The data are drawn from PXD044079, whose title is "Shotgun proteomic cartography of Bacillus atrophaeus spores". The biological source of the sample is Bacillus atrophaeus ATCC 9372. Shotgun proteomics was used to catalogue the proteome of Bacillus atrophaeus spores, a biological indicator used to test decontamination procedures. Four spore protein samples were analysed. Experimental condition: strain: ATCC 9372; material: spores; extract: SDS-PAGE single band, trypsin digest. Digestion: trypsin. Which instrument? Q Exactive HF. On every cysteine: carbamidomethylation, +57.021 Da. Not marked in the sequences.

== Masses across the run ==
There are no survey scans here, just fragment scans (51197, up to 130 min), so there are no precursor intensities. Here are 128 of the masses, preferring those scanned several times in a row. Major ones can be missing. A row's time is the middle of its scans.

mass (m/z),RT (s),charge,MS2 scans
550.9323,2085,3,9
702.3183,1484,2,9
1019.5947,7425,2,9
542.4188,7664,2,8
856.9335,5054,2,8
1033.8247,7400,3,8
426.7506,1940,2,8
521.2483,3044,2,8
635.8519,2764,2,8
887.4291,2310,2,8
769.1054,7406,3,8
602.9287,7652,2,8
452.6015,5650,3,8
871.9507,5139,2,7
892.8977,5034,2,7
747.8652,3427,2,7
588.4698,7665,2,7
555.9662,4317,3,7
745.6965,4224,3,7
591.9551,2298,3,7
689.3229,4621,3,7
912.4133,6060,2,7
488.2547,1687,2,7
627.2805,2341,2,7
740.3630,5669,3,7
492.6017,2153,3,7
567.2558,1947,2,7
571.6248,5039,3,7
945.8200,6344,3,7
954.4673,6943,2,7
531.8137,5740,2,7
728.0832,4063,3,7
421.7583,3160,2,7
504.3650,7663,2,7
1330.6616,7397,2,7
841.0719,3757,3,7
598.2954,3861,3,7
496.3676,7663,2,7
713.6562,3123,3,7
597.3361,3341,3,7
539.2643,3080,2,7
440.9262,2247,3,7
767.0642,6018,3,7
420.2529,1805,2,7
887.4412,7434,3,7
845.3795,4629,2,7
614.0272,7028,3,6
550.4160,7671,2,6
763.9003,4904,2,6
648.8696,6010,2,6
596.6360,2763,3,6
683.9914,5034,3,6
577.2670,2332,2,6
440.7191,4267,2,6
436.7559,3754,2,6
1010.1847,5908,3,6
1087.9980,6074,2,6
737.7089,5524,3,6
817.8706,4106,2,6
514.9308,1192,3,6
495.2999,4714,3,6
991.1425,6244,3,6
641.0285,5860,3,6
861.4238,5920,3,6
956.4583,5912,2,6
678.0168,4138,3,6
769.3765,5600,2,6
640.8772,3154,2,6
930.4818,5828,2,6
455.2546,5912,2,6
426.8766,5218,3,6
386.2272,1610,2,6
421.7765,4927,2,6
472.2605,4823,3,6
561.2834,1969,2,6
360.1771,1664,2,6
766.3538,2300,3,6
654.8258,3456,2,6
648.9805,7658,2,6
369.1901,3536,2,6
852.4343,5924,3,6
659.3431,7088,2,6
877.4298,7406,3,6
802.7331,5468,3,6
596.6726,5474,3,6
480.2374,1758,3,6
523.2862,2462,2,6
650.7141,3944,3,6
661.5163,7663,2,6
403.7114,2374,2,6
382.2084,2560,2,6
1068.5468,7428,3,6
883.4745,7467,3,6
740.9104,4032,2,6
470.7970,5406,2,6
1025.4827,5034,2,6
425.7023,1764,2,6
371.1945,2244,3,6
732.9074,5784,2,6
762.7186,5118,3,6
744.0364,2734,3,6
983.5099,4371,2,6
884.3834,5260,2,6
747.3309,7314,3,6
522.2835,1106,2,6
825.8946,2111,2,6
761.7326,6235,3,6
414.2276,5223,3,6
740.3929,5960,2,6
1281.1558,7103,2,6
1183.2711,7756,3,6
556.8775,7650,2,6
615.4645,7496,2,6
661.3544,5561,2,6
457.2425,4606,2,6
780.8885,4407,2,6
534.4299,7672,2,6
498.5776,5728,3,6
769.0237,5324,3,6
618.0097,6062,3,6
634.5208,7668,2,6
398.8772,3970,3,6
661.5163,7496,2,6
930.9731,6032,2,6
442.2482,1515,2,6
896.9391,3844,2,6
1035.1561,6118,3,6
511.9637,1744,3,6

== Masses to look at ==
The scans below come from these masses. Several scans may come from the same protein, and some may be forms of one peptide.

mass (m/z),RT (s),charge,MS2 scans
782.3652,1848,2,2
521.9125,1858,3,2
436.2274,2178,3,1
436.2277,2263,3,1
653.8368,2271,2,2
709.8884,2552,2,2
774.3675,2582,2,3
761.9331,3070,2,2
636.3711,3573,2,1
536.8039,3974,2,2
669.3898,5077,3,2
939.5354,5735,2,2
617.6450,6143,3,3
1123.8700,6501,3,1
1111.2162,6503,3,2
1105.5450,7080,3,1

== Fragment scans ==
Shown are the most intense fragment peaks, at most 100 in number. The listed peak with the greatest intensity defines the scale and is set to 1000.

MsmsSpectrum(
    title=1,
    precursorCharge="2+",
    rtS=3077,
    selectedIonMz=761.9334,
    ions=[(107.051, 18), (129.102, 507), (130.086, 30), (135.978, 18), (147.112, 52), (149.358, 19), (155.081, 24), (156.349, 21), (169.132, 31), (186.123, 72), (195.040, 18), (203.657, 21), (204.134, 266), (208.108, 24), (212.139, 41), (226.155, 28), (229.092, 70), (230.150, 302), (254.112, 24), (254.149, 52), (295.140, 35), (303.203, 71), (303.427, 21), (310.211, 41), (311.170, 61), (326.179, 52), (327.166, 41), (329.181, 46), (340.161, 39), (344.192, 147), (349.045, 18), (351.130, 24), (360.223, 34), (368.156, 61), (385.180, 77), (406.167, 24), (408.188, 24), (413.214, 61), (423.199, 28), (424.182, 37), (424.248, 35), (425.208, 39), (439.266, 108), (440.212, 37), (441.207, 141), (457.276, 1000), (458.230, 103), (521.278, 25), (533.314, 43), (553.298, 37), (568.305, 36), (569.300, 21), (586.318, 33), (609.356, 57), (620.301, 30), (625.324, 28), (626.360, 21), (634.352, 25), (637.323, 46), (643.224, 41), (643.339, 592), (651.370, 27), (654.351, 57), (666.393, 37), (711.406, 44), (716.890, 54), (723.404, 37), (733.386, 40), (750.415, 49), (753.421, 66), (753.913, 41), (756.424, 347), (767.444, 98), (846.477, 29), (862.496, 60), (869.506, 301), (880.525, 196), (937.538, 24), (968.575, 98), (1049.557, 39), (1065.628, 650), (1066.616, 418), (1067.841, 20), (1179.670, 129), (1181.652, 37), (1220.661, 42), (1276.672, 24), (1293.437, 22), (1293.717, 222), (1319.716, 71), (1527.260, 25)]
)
First choice: TKNNPVLIGEPGVGK
Chance of being right: 99%
Source protein: ClpC (BATR1942_19040, A0ABN3ZFB9)
Marked peaks: 147.112 (y1); 204.134 (y2); 303.203 (y3); 360.223 (y4); 457.276 (y5); 586.318 (y6); 643.339 (y7); 756.424 (y8); 869.506 (y9); 968.575 (y10); 1065.628 (y11); 533.314 (y11++); 1179.670 (y12); 1293.717 (y13); 711.406 (y14++); 230.150 (b2); 344.192 (b3); 458.230 (b4); 654.351 (b6); 767.444 (b7); 880.525 (b8); 937.538 (b9); 1220.661 (b12); 1319.716 (b13); 129.102 (y1-H2O); 130.086 (y1-NH3); 186.123 (y2-H2O); 568.305 (y6-H2O); 625.324 (y7-H2O); 212.139 (b2-H2O); 326.179 (b3-H2O); 327.166 (b3-NH3); 441.207 (b4-NH3); 637.323 (b6-NH3); 750.415 (b7-NH3); 1049.557 (b10-NH3); 626.360 (a6); 753.421 (precursor-NH3++); 155.081 (internal PG); 229.092 (internal NN); 254.149 (internal PGV); 310.211 (internal PVL); 311.170 (internal NPV); 609.356 (internal PVLIGE)

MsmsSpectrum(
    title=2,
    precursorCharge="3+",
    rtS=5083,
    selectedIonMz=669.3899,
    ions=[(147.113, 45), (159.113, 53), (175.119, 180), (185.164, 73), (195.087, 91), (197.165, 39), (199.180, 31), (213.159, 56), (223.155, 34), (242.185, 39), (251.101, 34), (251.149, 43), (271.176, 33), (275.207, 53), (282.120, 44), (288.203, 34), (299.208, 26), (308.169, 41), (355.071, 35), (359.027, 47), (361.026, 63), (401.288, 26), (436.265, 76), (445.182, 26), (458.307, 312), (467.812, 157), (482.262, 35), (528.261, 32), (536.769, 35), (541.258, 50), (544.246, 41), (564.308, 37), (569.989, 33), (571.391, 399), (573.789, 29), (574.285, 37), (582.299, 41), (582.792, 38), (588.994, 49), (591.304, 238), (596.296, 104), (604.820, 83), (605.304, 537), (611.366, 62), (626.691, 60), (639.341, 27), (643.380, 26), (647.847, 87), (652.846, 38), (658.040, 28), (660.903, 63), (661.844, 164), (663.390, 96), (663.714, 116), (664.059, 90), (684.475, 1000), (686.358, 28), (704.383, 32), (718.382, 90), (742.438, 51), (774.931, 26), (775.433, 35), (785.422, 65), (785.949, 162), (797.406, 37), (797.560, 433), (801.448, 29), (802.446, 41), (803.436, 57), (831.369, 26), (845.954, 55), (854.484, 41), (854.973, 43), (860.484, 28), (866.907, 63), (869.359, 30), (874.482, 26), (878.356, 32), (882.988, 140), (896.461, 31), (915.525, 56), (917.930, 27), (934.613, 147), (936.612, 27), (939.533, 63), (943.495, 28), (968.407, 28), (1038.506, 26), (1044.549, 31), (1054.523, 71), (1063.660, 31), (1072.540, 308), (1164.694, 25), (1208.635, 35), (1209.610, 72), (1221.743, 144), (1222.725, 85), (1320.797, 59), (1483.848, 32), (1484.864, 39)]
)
First choice: KLGHSYVGTEHILLGLIR
Chance of being right: 99%
Source protein: ClpC (BATR1942_19040, A0ABN3ZFB9)
Marked peaks: 175.119 (y1); 288.203 (y2); 401.288 (y3); 458.307 (y4); 571.391 (y5); 684.475 (y6); 797.560 (y7); 934.613 (y8); 467.812 (y8++); 1063.660 (y9); 1164.694 (y10); 1221.743 (y11); 611.366 (y11++); 1320.797 (y12); 660.903 (y12++); 1483.848 (y13); 742.438 (y13++); 785.949 (y14++); 854.484 (y15++); 569.989 (y15+++); 882.988 (y16++); 588.994 (y16+++); 939.533 (y17++); 626.691 (y17+++); 242.185 (b2); 299.208 (b3); 436.265 (b4); 686.358 (b6); 785.422 (b7); 943.495 (b9); 1072.540 (b10); 536.769 (b10++); 1209.610 (b11); 605.304 (b11++); 661.844 (b12++); 718.382 (b13++); 774.931 (b14++); 803.436 (b15++); 271.176 (y2-NH3); 845.954 (y15-NH3++); 874.482 (y16-NH3++); 1054.523 (b10-H2O); 528.261 (b10-NH3++); 596.296 (b11-H2O++); 652.846 (b12-H2O++); 1044.549 (a10); 663.390 (precursor-H2O+++); 663.714 (precursor-NH3+++); 195.087 (internal GH); 223.155 (internal HI-CO); 251.101 (internal SY); 251.149 (internal HI); 282.120 (internal GHS); 308.169 (internal LGH); 445.182 (internal GHSY); 775.433 (b14++ M+1); 1484.864 (y13 M+1)

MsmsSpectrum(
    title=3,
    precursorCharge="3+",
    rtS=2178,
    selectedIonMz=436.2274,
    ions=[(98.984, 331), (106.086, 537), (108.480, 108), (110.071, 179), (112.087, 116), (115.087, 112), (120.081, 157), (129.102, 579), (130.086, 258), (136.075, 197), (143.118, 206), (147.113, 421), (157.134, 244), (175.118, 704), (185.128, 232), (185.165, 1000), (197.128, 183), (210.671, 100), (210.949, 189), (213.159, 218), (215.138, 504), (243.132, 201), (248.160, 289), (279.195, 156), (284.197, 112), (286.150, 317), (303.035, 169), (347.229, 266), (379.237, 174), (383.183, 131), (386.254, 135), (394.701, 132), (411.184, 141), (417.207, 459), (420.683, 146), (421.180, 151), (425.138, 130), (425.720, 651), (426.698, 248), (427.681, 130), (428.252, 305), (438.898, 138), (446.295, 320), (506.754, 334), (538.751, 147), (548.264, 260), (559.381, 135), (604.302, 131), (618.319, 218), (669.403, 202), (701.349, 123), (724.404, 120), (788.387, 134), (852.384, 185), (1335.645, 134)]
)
First choice: VIELSM[Oxidation]DEARK
Chance of being right: 99%
Source protein: ClpC (BATR1942_19040, A0ABN3ZFB9)
Marked peaks: 147.113 (y1); 618.319 (y5); 383.183 (y6++); 852.384 (y7); 426.698 (y7++); 604.302 (y10++); 213.159 (b2); 129.102 (y1-H2O); 130.086 (y1-NH3); 788.387 (y7-CH4SO); 394.701 (y7-CH4SO++); 538.751 (y9-H2O++); 185.165 (a2); 112.087 (imm. R-NH3)

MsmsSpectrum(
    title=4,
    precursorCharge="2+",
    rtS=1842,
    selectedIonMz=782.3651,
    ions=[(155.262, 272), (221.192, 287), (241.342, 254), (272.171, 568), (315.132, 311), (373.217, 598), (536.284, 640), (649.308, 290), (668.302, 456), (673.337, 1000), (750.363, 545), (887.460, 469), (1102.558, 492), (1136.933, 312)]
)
First choice: GQEM[Oxidation]SQTIHYTPR
Chance of being right: 99%
Source protein: ClpC (BATR1942_19040, A0ABN3ZFB9)
Marked peaks: 272.171 (y2); 373.217 (y3); 536.284 (y4); 673.337 (y5); 887.460 (y7); 1102.558 (y9); 315.132 (b3); 750.363 (precursor-CH4SO++)

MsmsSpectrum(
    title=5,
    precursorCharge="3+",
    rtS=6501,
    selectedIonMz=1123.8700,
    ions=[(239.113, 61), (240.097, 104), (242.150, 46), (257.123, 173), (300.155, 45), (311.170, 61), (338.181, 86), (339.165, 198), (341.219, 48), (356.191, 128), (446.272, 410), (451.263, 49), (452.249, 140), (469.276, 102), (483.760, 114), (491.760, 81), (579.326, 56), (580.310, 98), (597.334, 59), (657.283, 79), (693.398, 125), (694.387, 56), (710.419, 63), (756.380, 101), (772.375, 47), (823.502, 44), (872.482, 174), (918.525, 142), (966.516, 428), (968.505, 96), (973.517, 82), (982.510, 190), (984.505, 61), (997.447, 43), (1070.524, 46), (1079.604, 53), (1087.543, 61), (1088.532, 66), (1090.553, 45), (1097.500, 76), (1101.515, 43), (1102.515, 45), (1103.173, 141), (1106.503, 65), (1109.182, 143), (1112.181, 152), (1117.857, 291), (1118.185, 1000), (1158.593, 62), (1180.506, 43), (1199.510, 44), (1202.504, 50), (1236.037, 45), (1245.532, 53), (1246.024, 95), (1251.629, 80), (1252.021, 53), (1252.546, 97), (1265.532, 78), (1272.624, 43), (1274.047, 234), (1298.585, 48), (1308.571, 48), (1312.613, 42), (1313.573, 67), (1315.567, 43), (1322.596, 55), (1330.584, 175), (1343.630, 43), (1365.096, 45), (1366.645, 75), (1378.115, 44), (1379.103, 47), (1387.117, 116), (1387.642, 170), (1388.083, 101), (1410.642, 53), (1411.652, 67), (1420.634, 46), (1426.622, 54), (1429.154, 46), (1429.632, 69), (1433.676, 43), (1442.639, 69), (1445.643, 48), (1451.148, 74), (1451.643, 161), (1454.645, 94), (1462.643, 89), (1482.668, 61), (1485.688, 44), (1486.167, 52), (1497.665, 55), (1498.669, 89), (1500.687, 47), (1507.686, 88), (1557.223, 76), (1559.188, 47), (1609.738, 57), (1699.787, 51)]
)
First choice: QQVLQLLGSNETGSSASGTNSNANTPTLDSLAR + a potassium ion in place of a proton (+37.956 Da) (site open)
Chance of being right: 40%
Lower-ranked matches: another sequence or form (confidence 60%)
Source protein: ClpC (BATR1942_19040, A0ABN3ZFB9), if the peptide is right
Marked peaks: 446.272 (y4); 872.482 (y8); 973.517 (y9); 1158.593 (y11); 1272.624 (y12); 1245.532 (y25++); 1274.047 (y26++); 1330.584 (y27++); 1387.117 (y28++); 1451.148 (y29++); 1507.686 (y30++); 1557.223 (y31++); 257.123 (b2); 356.191 (b3); 469.276 (b4); 597.334 (b5); 710.419 (b6); 823.502 (b7); 1070.524 (y10-NH3); 1265.532 (y26-NH3++); 1378.115 (y28-H2O++); 1442.639 (y29-NH3++); 1498.669 (y30-H2O++); 239.113 (b2-H2O); 240.097 (b2-NH3); 338.181 (b3-H2O); 339.165 (b3-NH3); 451.263 (b4-H2O); 452.249 (b4-NH3); 579.326 (b5-H2O); 580.310 (b5-NH3); 693.398 (b6-NH3); 1117.857 (precursor-H2O+++); 1118.185 (precursor-NH3+++); 242.150 (internal LQ); 300.155 (internal TPT); 341.219 (internal QVL); 1246.024 (y25++ M+1); 1451.643 (y29++ M+1)

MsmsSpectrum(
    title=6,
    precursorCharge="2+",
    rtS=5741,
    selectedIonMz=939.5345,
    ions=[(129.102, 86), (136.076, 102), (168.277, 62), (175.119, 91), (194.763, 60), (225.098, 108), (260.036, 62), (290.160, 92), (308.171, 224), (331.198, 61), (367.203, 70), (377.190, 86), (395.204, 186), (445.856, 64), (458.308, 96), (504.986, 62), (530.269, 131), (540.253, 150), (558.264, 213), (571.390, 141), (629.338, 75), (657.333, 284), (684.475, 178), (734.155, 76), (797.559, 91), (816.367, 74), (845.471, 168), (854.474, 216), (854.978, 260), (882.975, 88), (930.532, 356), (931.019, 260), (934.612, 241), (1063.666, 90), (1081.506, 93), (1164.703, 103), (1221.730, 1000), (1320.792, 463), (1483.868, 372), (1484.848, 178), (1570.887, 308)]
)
Compared with scan 2, the neutral mass is about 128.09 Da lighter. Shared peaks include scan 2's y8, y9, y10, y11, y12, y13, y15++ and y16++. Shifted by that mass: scan 2's b4 to 308.171 (b3 here), b6 to 558.264 (b5 here), b7 to 657.333 (b6 here), b11 to 1081.506 (b10 here).
First choice: LGHSYVGTEHILLGLIR
Chance of being right: 99%
Source protein: ClpC (BATR1942_19040, A0ABN3ZFB9)
Marked peaks: 175.119 (y1); 458.308 (y4); 571.390 (y5); 684.475 (y6); 797.559 (y7); 934.612 (y8); 1063.666 (y9); 1164.703 (y10); 1221.730 (y11); 1320.792 (y12); 1483.868 (y13); 1570.887 (y14); 854.474 (y15++); 882.975 (y16++); 308.171 (b3); 395.204 (b4); 558.264 (b5); 657.333 (b6); 1081.506 (b10); 845.471 (y15-H2O++); 290.160 (b3-H2O); 377.190 (b4-H2O); 540.253 (b5-H2O); 530.269 (a5); 629.338 (a6); 930.532 (precursor-H2O++); 931.019 (precursor-NH3++); 225.098 (internal HS); 136.076 (imm. Y); 854.978 (y15++ M+1)

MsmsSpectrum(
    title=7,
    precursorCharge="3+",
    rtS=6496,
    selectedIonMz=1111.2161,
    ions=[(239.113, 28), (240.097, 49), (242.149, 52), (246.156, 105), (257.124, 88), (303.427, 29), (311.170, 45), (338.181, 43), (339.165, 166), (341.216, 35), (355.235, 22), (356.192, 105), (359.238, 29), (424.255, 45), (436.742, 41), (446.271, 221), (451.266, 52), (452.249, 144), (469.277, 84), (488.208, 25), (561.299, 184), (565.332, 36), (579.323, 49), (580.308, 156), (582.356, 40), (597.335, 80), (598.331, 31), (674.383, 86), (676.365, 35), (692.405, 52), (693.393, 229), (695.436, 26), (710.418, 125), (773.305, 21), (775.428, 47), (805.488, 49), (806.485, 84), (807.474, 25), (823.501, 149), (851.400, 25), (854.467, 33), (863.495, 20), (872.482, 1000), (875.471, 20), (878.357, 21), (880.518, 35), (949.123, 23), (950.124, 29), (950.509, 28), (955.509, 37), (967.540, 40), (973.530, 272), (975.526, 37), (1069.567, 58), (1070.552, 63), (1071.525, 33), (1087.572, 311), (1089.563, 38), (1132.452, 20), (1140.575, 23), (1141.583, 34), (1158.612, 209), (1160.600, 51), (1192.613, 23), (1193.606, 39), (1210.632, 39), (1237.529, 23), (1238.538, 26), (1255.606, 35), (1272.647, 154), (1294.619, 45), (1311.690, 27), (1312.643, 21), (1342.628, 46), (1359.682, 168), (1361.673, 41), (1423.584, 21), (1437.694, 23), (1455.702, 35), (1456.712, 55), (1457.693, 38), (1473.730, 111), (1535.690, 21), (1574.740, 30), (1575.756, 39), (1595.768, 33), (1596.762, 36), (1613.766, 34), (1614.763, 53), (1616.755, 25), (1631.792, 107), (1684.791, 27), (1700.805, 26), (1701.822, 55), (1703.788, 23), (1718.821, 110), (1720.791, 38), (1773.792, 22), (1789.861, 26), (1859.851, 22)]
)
First choice: QQVLQLLGSNETGSSASGTNSNANTPTLDSLAR
Chance of being right: 99%
Source protein: ClpC (BATR1942_19040, A0ABN3ZFB9)
Marked peaks: 246.156 (y2); 359.238 (y3); 446.271 (y4); 561.299 (y5); 674.383 (y6); 775.428 (y7); 872.482 (y8); 436.742 (y8++); 973.530 (y9); 1087.572 (y10); 1158.612 (y11); 1272.647 (y12); 1359.682 (y13); 1473.730 (y14); 1631.792 (y16); 1718.821 (y17); 1789.861 (y18); 257.124 (b2); 356.192 (b3); 469.277 (b4); 597.335 (b5); 710.418 (b6); 823.501 (b7); 880.518 (b8); 1210.632 (b11); 1311.690 (b12); 854.467 (y8-H2O); 955.509 (y9-H2O); 1069.567 (y10-H2O); 1070.552 (y10-NH3); 1141.583 (y11-NH3); 1455.702 (y14-H2O); 1456.712 (y14-NH3); 1613.766 (y16-H2O); 1614.763 (y16-NH3); 1700.805 (y17-H2O); 851.400 (y17-NH3++); 1859.851 (y19-NH3); 239.113 (b2-H2O); 240.097 (b2-NH3); 338.181 (b3-H2O); 339.165 (b3-NH3); 451.266 (b4-H2O); 452.249 (b4-NH3); 579.323 (b5-H2O); 580.308 (b5-NH3); 692.405 (b6-H2O); 693.393 (b6-NH3); 805.488 (b7-H2O); 806.485 (b7-NH3); 863.495 (b8-NH3); 1193.606 (b11-NH3); 242.149 (internal LQ); 341.216 (internal QVL); 355.235 (internal LQL)

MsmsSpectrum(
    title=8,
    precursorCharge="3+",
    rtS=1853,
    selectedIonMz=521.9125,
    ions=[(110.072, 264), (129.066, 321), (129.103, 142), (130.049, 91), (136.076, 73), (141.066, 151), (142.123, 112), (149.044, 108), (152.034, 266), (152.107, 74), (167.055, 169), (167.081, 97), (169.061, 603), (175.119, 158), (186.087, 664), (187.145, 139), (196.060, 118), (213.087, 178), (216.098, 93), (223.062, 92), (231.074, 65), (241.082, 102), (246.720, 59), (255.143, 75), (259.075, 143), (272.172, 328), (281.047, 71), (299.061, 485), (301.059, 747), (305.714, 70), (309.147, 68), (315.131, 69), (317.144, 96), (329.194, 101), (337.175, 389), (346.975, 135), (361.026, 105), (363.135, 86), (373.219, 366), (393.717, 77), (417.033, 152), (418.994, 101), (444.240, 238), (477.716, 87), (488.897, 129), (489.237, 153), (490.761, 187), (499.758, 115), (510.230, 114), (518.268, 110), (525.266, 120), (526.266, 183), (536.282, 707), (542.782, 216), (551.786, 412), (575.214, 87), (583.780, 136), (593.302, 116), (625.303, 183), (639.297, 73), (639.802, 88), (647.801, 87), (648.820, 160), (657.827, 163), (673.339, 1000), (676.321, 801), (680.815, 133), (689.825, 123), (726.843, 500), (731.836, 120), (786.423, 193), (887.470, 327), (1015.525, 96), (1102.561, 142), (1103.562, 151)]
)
Same neutral mass as scan 4, at another charge and at about the same time. Recurring here: that scan's b3, y2, y3, y4, y5, y7 and y9.
First choice: GQEM[Oxidation]SQTIHYTPR
Chance of being right: 99%
Source protein: ClpC (BATR1942_19040, A0ABN3ZFB9)
Marked peaks: 175.119 (y1); 272.172 (y2); 373.219 (y3); 536.282 (y4); 673.339 (y5); 337.175 (y5++); 786.423 (y6); 393.717 (y6++); 887.470 (y7); 444.240 (y7++); 1015.525 (y8); 1102.561 (y9); 551.786 (y9++); 625.303 (y10++); 689.825 (y11++); 186.087 (b2); 315.131 (b3); 255.143 (y2-NH3); 518.268 (y4-H2O); 499.758 (y8-NH3++); 542.782 (y9-H2O++); 593.302 (y10-CH4SO++); 657.827 (y11-CH4SO++); 680.815 (y11-H2O++); 169.061 (b2-NH3); 216.098 (internal SQ); 317.144 (internal SQT); 363.135 (internal M[Oxidation]SQ); 110.072 (imm. H); 136.076 (imm. Y); 1103.562 (y9 M+1)

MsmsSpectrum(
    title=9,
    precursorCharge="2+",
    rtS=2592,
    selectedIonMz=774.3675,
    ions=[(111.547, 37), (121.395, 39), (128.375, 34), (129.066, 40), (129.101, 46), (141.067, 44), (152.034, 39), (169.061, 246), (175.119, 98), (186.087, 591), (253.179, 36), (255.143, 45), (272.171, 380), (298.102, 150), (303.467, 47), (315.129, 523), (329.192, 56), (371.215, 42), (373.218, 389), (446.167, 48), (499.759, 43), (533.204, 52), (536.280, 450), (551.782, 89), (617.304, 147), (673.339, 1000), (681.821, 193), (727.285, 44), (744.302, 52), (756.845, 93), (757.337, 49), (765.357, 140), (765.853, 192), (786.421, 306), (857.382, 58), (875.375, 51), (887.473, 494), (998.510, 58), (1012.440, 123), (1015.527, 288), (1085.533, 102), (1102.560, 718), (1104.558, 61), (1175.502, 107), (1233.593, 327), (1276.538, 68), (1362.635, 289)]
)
Against scan 4, this peptide measures about 16.00 Da lighter. The peaks in common include scan 4's b3, y2, y3, y4, y5, y7 and y9.
First choice: GQEMSQTIHYTPR
Chance of being right: 99%
Source protein: ClpC (BATR1942_19040, A0ABN3ZFB9)
Marked peaks: 175.119 (y1); 272.171 (y2); 373.218 (y3); 536.280 (y4); 673.339 (y5); 786.421 (y6); 887.473 (y7); 1015.527 (y8); 1102.560 (y9); 551.782 (y9++); 1233.593 (y10); 617.304 (y10++); 1362.635 (y11); 681.821 (y11++); 186.087 (b2); 315.129 (b3); 446.167 (b4); 533.204 (b5); 1012.440 (b9); 1175.502 (b10); 1276.538 (b11); 255.143 (y2-NH3); 998.510 (y8-NH3); 499.759 (y8-NH3++); 1085.533 (y9-NH3); 169.061 (b2-NH3); 298.102 (b3-NH3); 744.302 (b7-H2O); 857.382 (b8-H2O); 765.357 (precursor-H2O++); 765.853 (precursor-NH3++)

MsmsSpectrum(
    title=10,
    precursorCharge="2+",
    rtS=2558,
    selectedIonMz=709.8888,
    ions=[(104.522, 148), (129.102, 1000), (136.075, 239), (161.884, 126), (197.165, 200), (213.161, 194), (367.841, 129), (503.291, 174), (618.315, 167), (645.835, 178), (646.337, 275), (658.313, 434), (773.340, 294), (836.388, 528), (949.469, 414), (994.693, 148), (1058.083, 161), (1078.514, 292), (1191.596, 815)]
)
First choice: KVIELSMDEARK
Chance of being right: 99%
Source protein: ClpC (BATR1942_19040, A0ABN3ZFB9)
Marked peaks: 503.291 (y4); 618.315 (y5); 836.388 (y7); 949.469 (y8); 1078.514 (y9); 1191.596 (y10); 645.835 (y11++); 129.102 (y1-H2O); 646.337 (y11++ M+1)

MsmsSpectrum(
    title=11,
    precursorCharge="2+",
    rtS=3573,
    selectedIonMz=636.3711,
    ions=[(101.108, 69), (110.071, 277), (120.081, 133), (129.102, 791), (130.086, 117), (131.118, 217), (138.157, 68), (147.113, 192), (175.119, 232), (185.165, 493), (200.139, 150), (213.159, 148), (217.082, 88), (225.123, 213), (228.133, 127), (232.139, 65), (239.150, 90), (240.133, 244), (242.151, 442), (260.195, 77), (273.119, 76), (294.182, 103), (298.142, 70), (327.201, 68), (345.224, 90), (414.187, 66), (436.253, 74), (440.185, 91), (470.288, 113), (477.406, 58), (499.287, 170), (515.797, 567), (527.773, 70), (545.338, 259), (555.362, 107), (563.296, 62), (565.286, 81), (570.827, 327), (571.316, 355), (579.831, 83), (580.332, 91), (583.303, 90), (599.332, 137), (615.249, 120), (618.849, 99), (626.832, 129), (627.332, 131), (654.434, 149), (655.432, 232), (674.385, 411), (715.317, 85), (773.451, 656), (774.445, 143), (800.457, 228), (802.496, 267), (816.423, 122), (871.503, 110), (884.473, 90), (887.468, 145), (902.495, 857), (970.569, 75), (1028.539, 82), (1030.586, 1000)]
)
First choice: IQKEVESLIGR
Chance of being right: 99%
Source protein: ClpC (BATR1942_19040, A0ABN3ZFB9)
Marked peaks: 175.119 (y1); 232.139 (y2); 345.224 (y3); 545.338 (y5); 674.385 (y6); 773.451 (y7); 902.495 (y8); 1030.586 (y9); 515.797 (y9++); 579.831 (y10++); 242.151 (b2); 499.287 (b4); 884.473 (y8-H2O); 570.827 (y10-H2O++); 571.316 (y10-NH3++); 225.123 (b2-NH3); 217.082 (internal ES); 101.108 (imm. K); 580.332 (y10++ M+1)

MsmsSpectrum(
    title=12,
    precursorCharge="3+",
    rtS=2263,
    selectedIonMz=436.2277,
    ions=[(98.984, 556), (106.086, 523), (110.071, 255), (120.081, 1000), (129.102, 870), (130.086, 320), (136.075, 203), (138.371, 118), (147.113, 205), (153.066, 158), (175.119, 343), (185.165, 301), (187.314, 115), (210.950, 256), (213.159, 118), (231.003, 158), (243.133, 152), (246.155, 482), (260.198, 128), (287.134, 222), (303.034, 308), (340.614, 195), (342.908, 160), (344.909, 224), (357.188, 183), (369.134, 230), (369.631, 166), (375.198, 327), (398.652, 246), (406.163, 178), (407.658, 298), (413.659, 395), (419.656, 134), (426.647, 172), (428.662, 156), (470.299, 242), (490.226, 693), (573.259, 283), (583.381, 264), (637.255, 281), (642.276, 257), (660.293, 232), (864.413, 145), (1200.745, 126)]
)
First choice: KVIELSM[Oxidation]DEAR
Chance of being right: 99%
Source protein: ClpC (BATR1942_19040, A0ABN3ZFB9)
Marked peaks: 175.119 (y1); 246.155 (y2); 375.198 (y3); 490.226 (y4); 637.255 (y5); 470.299 (b4); 583.381 (b5); 357.188 (y3-H2O); 573.259 (y5-CH4SO); 660.293 (y6-CH4SO)

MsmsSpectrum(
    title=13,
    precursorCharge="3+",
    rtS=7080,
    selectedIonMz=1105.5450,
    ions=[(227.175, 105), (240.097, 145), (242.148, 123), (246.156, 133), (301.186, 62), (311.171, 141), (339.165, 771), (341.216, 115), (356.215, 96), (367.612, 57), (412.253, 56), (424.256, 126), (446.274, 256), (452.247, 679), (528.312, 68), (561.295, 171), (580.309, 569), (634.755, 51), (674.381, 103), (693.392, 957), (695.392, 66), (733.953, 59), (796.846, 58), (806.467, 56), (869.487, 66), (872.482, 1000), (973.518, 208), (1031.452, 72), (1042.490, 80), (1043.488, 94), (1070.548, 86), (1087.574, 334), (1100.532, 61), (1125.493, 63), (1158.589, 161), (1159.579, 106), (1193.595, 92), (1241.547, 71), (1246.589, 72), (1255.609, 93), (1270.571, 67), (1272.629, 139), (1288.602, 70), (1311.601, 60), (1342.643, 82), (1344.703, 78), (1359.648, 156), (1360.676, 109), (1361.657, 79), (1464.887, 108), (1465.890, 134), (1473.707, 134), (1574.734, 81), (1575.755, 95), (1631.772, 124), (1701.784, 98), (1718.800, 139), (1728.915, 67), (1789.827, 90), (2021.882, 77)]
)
Relative to scan 7, this peptide measures about 17.01 Da lighter. Recurring here: that scan's y9, y10, y11, y12, y14, y16, y17 and y18. Shifted by that mass: that scan's b5 to 580.309, b6 to 693.392, b11 to 1193.595.
First choice: [Gln->pyro-Glu]-QQVLQLLGSNETGSSASGTNSNANTPTLDSLAR
Chance of being right: 99%
Source protein: ClpC (BATR1942_19040, A0ABN3ZFB9)
Marked peaks: 246.156 (y2); 446.274 (y4); 561.295 (y5); 674.381 (y6); 872.482 (y8); 973.518 (y9); 1087.574 (y10); 1158.589 (y11); 1272.629 (y12); 1473.707 (y14); 1631.772 (y16); 1718.800 (y17); 1789.827 (y18); 1311.601 (y27++); 240.097 (b2); 339.165 (b3); 452.247 (b4); 580.309 (b5); 693.392 (b6); 806.467 (b7); 1193.595 (b11); 1070.548 (y10-NH3); 1255.609 (y12-NH3); 1342.643 (y13-NH3); 1701.784 (y17-NH3); 1359.648 (y28-NH3++); 311.171 (a3); 424.256 (a4); 227.175 (internal LL); 242.148 (internal LQ); 341.216 (internal QVL); 412.253 (internal QLLG)

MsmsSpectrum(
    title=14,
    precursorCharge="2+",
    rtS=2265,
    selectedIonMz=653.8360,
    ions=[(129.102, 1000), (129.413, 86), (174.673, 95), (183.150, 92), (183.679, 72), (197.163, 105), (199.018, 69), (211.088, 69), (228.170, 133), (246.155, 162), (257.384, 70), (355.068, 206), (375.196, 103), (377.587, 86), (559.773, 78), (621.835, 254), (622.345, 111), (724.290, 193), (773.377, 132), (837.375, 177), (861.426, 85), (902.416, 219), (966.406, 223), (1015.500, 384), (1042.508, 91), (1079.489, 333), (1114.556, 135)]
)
Against scan 10, the neutral mass is about 112.11 Da lighter. Shifted by that mass: scan 10's y7 to 724.290 (y6 here), y8 to 837.375 (y7 here), y9 to 966.406 (y8 here), y10 to 1079.489 (y9 here).
First choice: KVIELSM[Oxidation]DEAR
Chance of being right: 99%
Source protein: ClpC (BATR1942_19040, A0ABN3ZFB9)
Marked peaks: 246.155 (y2); 375.196 (y3); 724.290 (y6); 837.375 (y7); 966.406 (y8); 1079.489 (y9); 228.170 (b2); 773.377 (y7-CH4SO); 902.416 (y8-CH4SO); 1015.500 (y9-CH4SO); 621.835 (precursor-CH4SO++)

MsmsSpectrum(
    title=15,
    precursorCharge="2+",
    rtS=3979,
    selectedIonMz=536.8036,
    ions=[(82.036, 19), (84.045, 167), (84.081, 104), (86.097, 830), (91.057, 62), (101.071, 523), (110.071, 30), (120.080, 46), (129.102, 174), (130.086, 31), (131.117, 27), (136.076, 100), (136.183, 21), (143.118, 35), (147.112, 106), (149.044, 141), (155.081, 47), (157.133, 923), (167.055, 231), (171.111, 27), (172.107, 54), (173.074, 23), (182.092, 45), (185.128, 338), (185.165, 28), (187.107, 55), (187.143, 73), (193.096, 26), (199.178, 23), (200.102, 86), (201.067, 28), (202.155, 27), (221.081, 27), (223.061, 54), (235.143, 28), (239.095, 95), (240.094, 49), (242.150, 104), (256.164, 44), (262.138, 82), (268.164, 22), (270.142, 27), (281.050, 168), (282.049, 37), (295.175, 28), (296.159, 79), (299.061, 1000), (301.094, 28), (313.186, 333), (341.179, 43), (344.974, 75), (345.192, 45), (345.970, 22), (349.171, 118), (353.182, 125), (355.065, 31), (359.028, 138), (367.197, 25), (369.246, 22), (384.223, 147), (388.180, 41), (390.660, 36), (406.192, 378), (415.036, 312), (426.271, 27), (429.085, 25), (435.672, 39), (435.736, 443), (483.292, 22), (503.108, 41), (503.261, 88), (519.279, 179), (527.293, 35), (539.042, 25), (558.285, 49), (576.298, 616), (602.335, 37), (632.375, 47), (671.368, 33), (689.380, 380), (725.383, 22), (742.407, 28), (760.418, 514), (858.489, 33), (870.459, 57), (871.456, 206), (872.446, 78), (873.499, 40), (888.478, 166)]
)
First choice: ALQALGLGSDK
Chance of being right: 99%
Source protein: ClpC (BATR1942_19040, A0ABN3ZFB9)
Marked peaks: 147.112 (y1); 262.138 (y2); 349.171 (y3); 406.192 (y4); 519.279 (y5); 576.298 (y6); 689.380 (y7); 345.192 (y7++); 760.418 (y8); 888.478 (y9); 185.128 (b2); 313.186 (b3); 384.223 (b4); 129.102 (y1-H2O); 130.086 (y1-NH3); 388.180 (y4-H2O); 558.285 (y6-H2O); 671.368 (y7-H2O); 742.407 (y8-H2O); 870.459 (y9-H2O); 871.456 (y9-NH3); 435.736 (y9-H2O++); 295.175 (b3-H2O); 296.159 (b3-NH3); 367.197 (b4-NH3); 157.133 (a2); 143.118 (internal LG-CO); 171.111 (internal LG); 172.107 (internal QA-CO); 200.102 (internal QA); 242.150 (internal LQ); 426.271 (internal LQAL); 84.045 (imm. Q-NH3); 84.081 (imm. K-NH3); 86.097 (imm. L/I); 101.071 (imm. Q)

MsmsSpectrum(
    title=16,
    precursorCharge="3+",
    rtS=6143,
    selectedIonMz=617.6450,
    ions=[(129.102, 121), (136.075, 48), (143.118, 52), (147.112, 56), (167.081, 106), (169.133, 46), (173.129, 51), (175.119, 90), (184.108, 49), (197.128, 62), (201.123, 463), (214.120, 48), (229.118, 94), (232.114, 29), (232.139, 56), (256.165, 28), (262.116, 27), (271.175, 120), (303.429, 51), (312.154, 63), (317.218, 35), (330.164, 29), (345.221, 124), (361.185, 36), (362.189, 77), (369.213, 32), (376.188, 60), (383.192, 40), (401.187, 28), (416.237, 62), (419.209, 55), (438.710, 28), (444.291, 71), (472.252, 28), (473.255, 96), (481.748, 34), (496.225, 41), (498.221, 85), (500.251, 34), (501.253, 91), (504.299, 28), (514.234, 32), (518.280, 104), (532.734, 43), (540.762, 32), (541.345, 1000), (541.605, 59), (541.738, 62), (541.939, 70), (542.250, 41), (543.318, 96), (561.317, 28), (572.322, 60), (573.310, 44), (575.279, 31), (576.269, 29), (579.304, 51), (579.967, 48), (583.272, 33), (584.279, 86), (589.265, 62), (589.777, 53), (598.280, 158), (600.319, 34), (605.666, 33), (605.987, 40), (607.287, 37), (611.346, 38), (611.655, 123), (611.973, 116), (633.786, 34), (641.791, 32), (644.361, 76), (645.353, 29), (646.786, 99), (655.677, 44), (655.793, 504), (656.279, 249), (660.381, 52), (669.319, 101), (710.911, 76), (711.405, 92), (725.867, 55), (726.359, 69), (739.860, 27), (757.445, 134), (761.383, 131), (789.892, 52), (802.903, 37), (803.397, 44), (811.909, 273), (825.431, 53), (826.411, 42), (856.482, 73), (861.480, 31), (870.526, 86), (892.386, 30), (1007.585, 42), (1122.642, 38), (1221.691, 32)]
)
First choice: DLTAIAKEDSLDPVIGR plus a calcium ion in place of two protons (+37.947 Da), site not determined
Chance of being right: 90%
Source protein: ClpC (BATR1942_19040, A0ABN3ZFB9)
Marked peaks: 175.119 (y1); 232.139 (y2); 345.221 (y3); 444.291 (y4); 541.345 (y5); 271.175 (y5++); 856.482 (y8); 669.319 (y12++); 725.867 (y13++); 761.383 (y14++); 811.909 (y15++); 541.605 (y15+++); 579.304 (y16+++); 229.118 (b2); 330.164 (b3); 498.221 (b9++); 541.738 (b10++); 598.280 (b11++); 655.793 (b12++); 802.903 (y15-H2O++); 803.397 (y15-NH3++); 312.154 (b3-H2O); 383.192 (b4-H2O); 532.734 (b10-H2O++); 589.265 (b11-H2O++); 646.786 (b12-H2O++); 201.123 (a2); 611.973 (precursor-NH3+++); 169.133 (internal PV-CO); 197.128 (internal PV); 256.165 (internal AIA); 541.939 (y15+++ M+1)

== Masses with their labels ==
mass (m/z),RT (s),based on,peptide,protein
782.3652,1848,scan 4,GQEM[Oxidation]SQTIHYTPR,ClpC (A0ABN3ZFB9)
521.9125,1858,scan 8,GQEM[Oxidation]SQTIHYTPR,ClpC (A0ABN3ZFB9)
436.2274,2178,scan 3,VIELSM[Oxidation]DEARK,ClpC (A0ABN3ZFB9)
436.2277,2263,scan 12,KVIELSM[Oxidation]DEAR,ClpC (A0ABN3ZFB9)
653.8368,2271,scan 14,KVIELSM[Oxidation]DEAR,ClpC (A0ABN3ZFB9)
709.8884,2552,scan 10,KVIELSMDEARK,ClpC (A0ABN3ZFB9)
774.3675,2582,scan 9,GQEMSQTIHYTPR,ClpC (A0ABN3ZFB9)
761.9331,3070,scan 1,TKNNPVLIGEPGVGK,ClpC (A0ABN3ZFB9)
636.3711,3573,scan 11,IQKEVESLIGR,ClpC (A0ABN3ZFB9)
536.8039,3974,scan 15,ALQALGLGSDK,ClpC (A0ABN3ZFB9)
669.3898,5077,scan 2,KLGHSYVGTEHILLGLIR,ClpC (A0ABN3ZFB9)
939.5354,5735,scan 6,LGHSYVGTEHILLGLIR,ClpC (A0ABN3ZFB9)
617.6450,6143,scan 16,DLTAIAKEDSLDPVIGR + a calcium ion in place of two protons (+37.947 Da) (site open),ClpC (A0ABN3ZFB9)
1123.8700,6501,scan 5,"QQVLQLLGSNETGSSASGTNSNANTPTLDSLAR, carrying a potassium ion in place of a proton (+37.956 Da) at an undetermined site (only a guess)","ClpC (A0ABN3ZFB9), if the peptide is right"
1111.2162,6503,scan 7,QQVLQLLGSNETGSSASGTNSNANTPTLDSLAR,ClpC (A0ABN3ZFB9)
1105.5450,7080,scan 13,[Gln->pyro-Glu]-QQVLQLLGSNETGSSASGTNSNANTPTLDSLAR,ClpC (A0ABN3ZFB9)

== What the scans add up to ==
- Scans 1, 2, 3, 4, 6, 7, 8, 9, 10, 11, 12, 13, 14, 15 and 16: 11 peptides of ClpC (BATR1942_19040, A0ABN3ZFB9). These scans cover residues 49-83, 86-114, 136-185 and 200-214 of its 812 residues. Scan 5 may belong here too.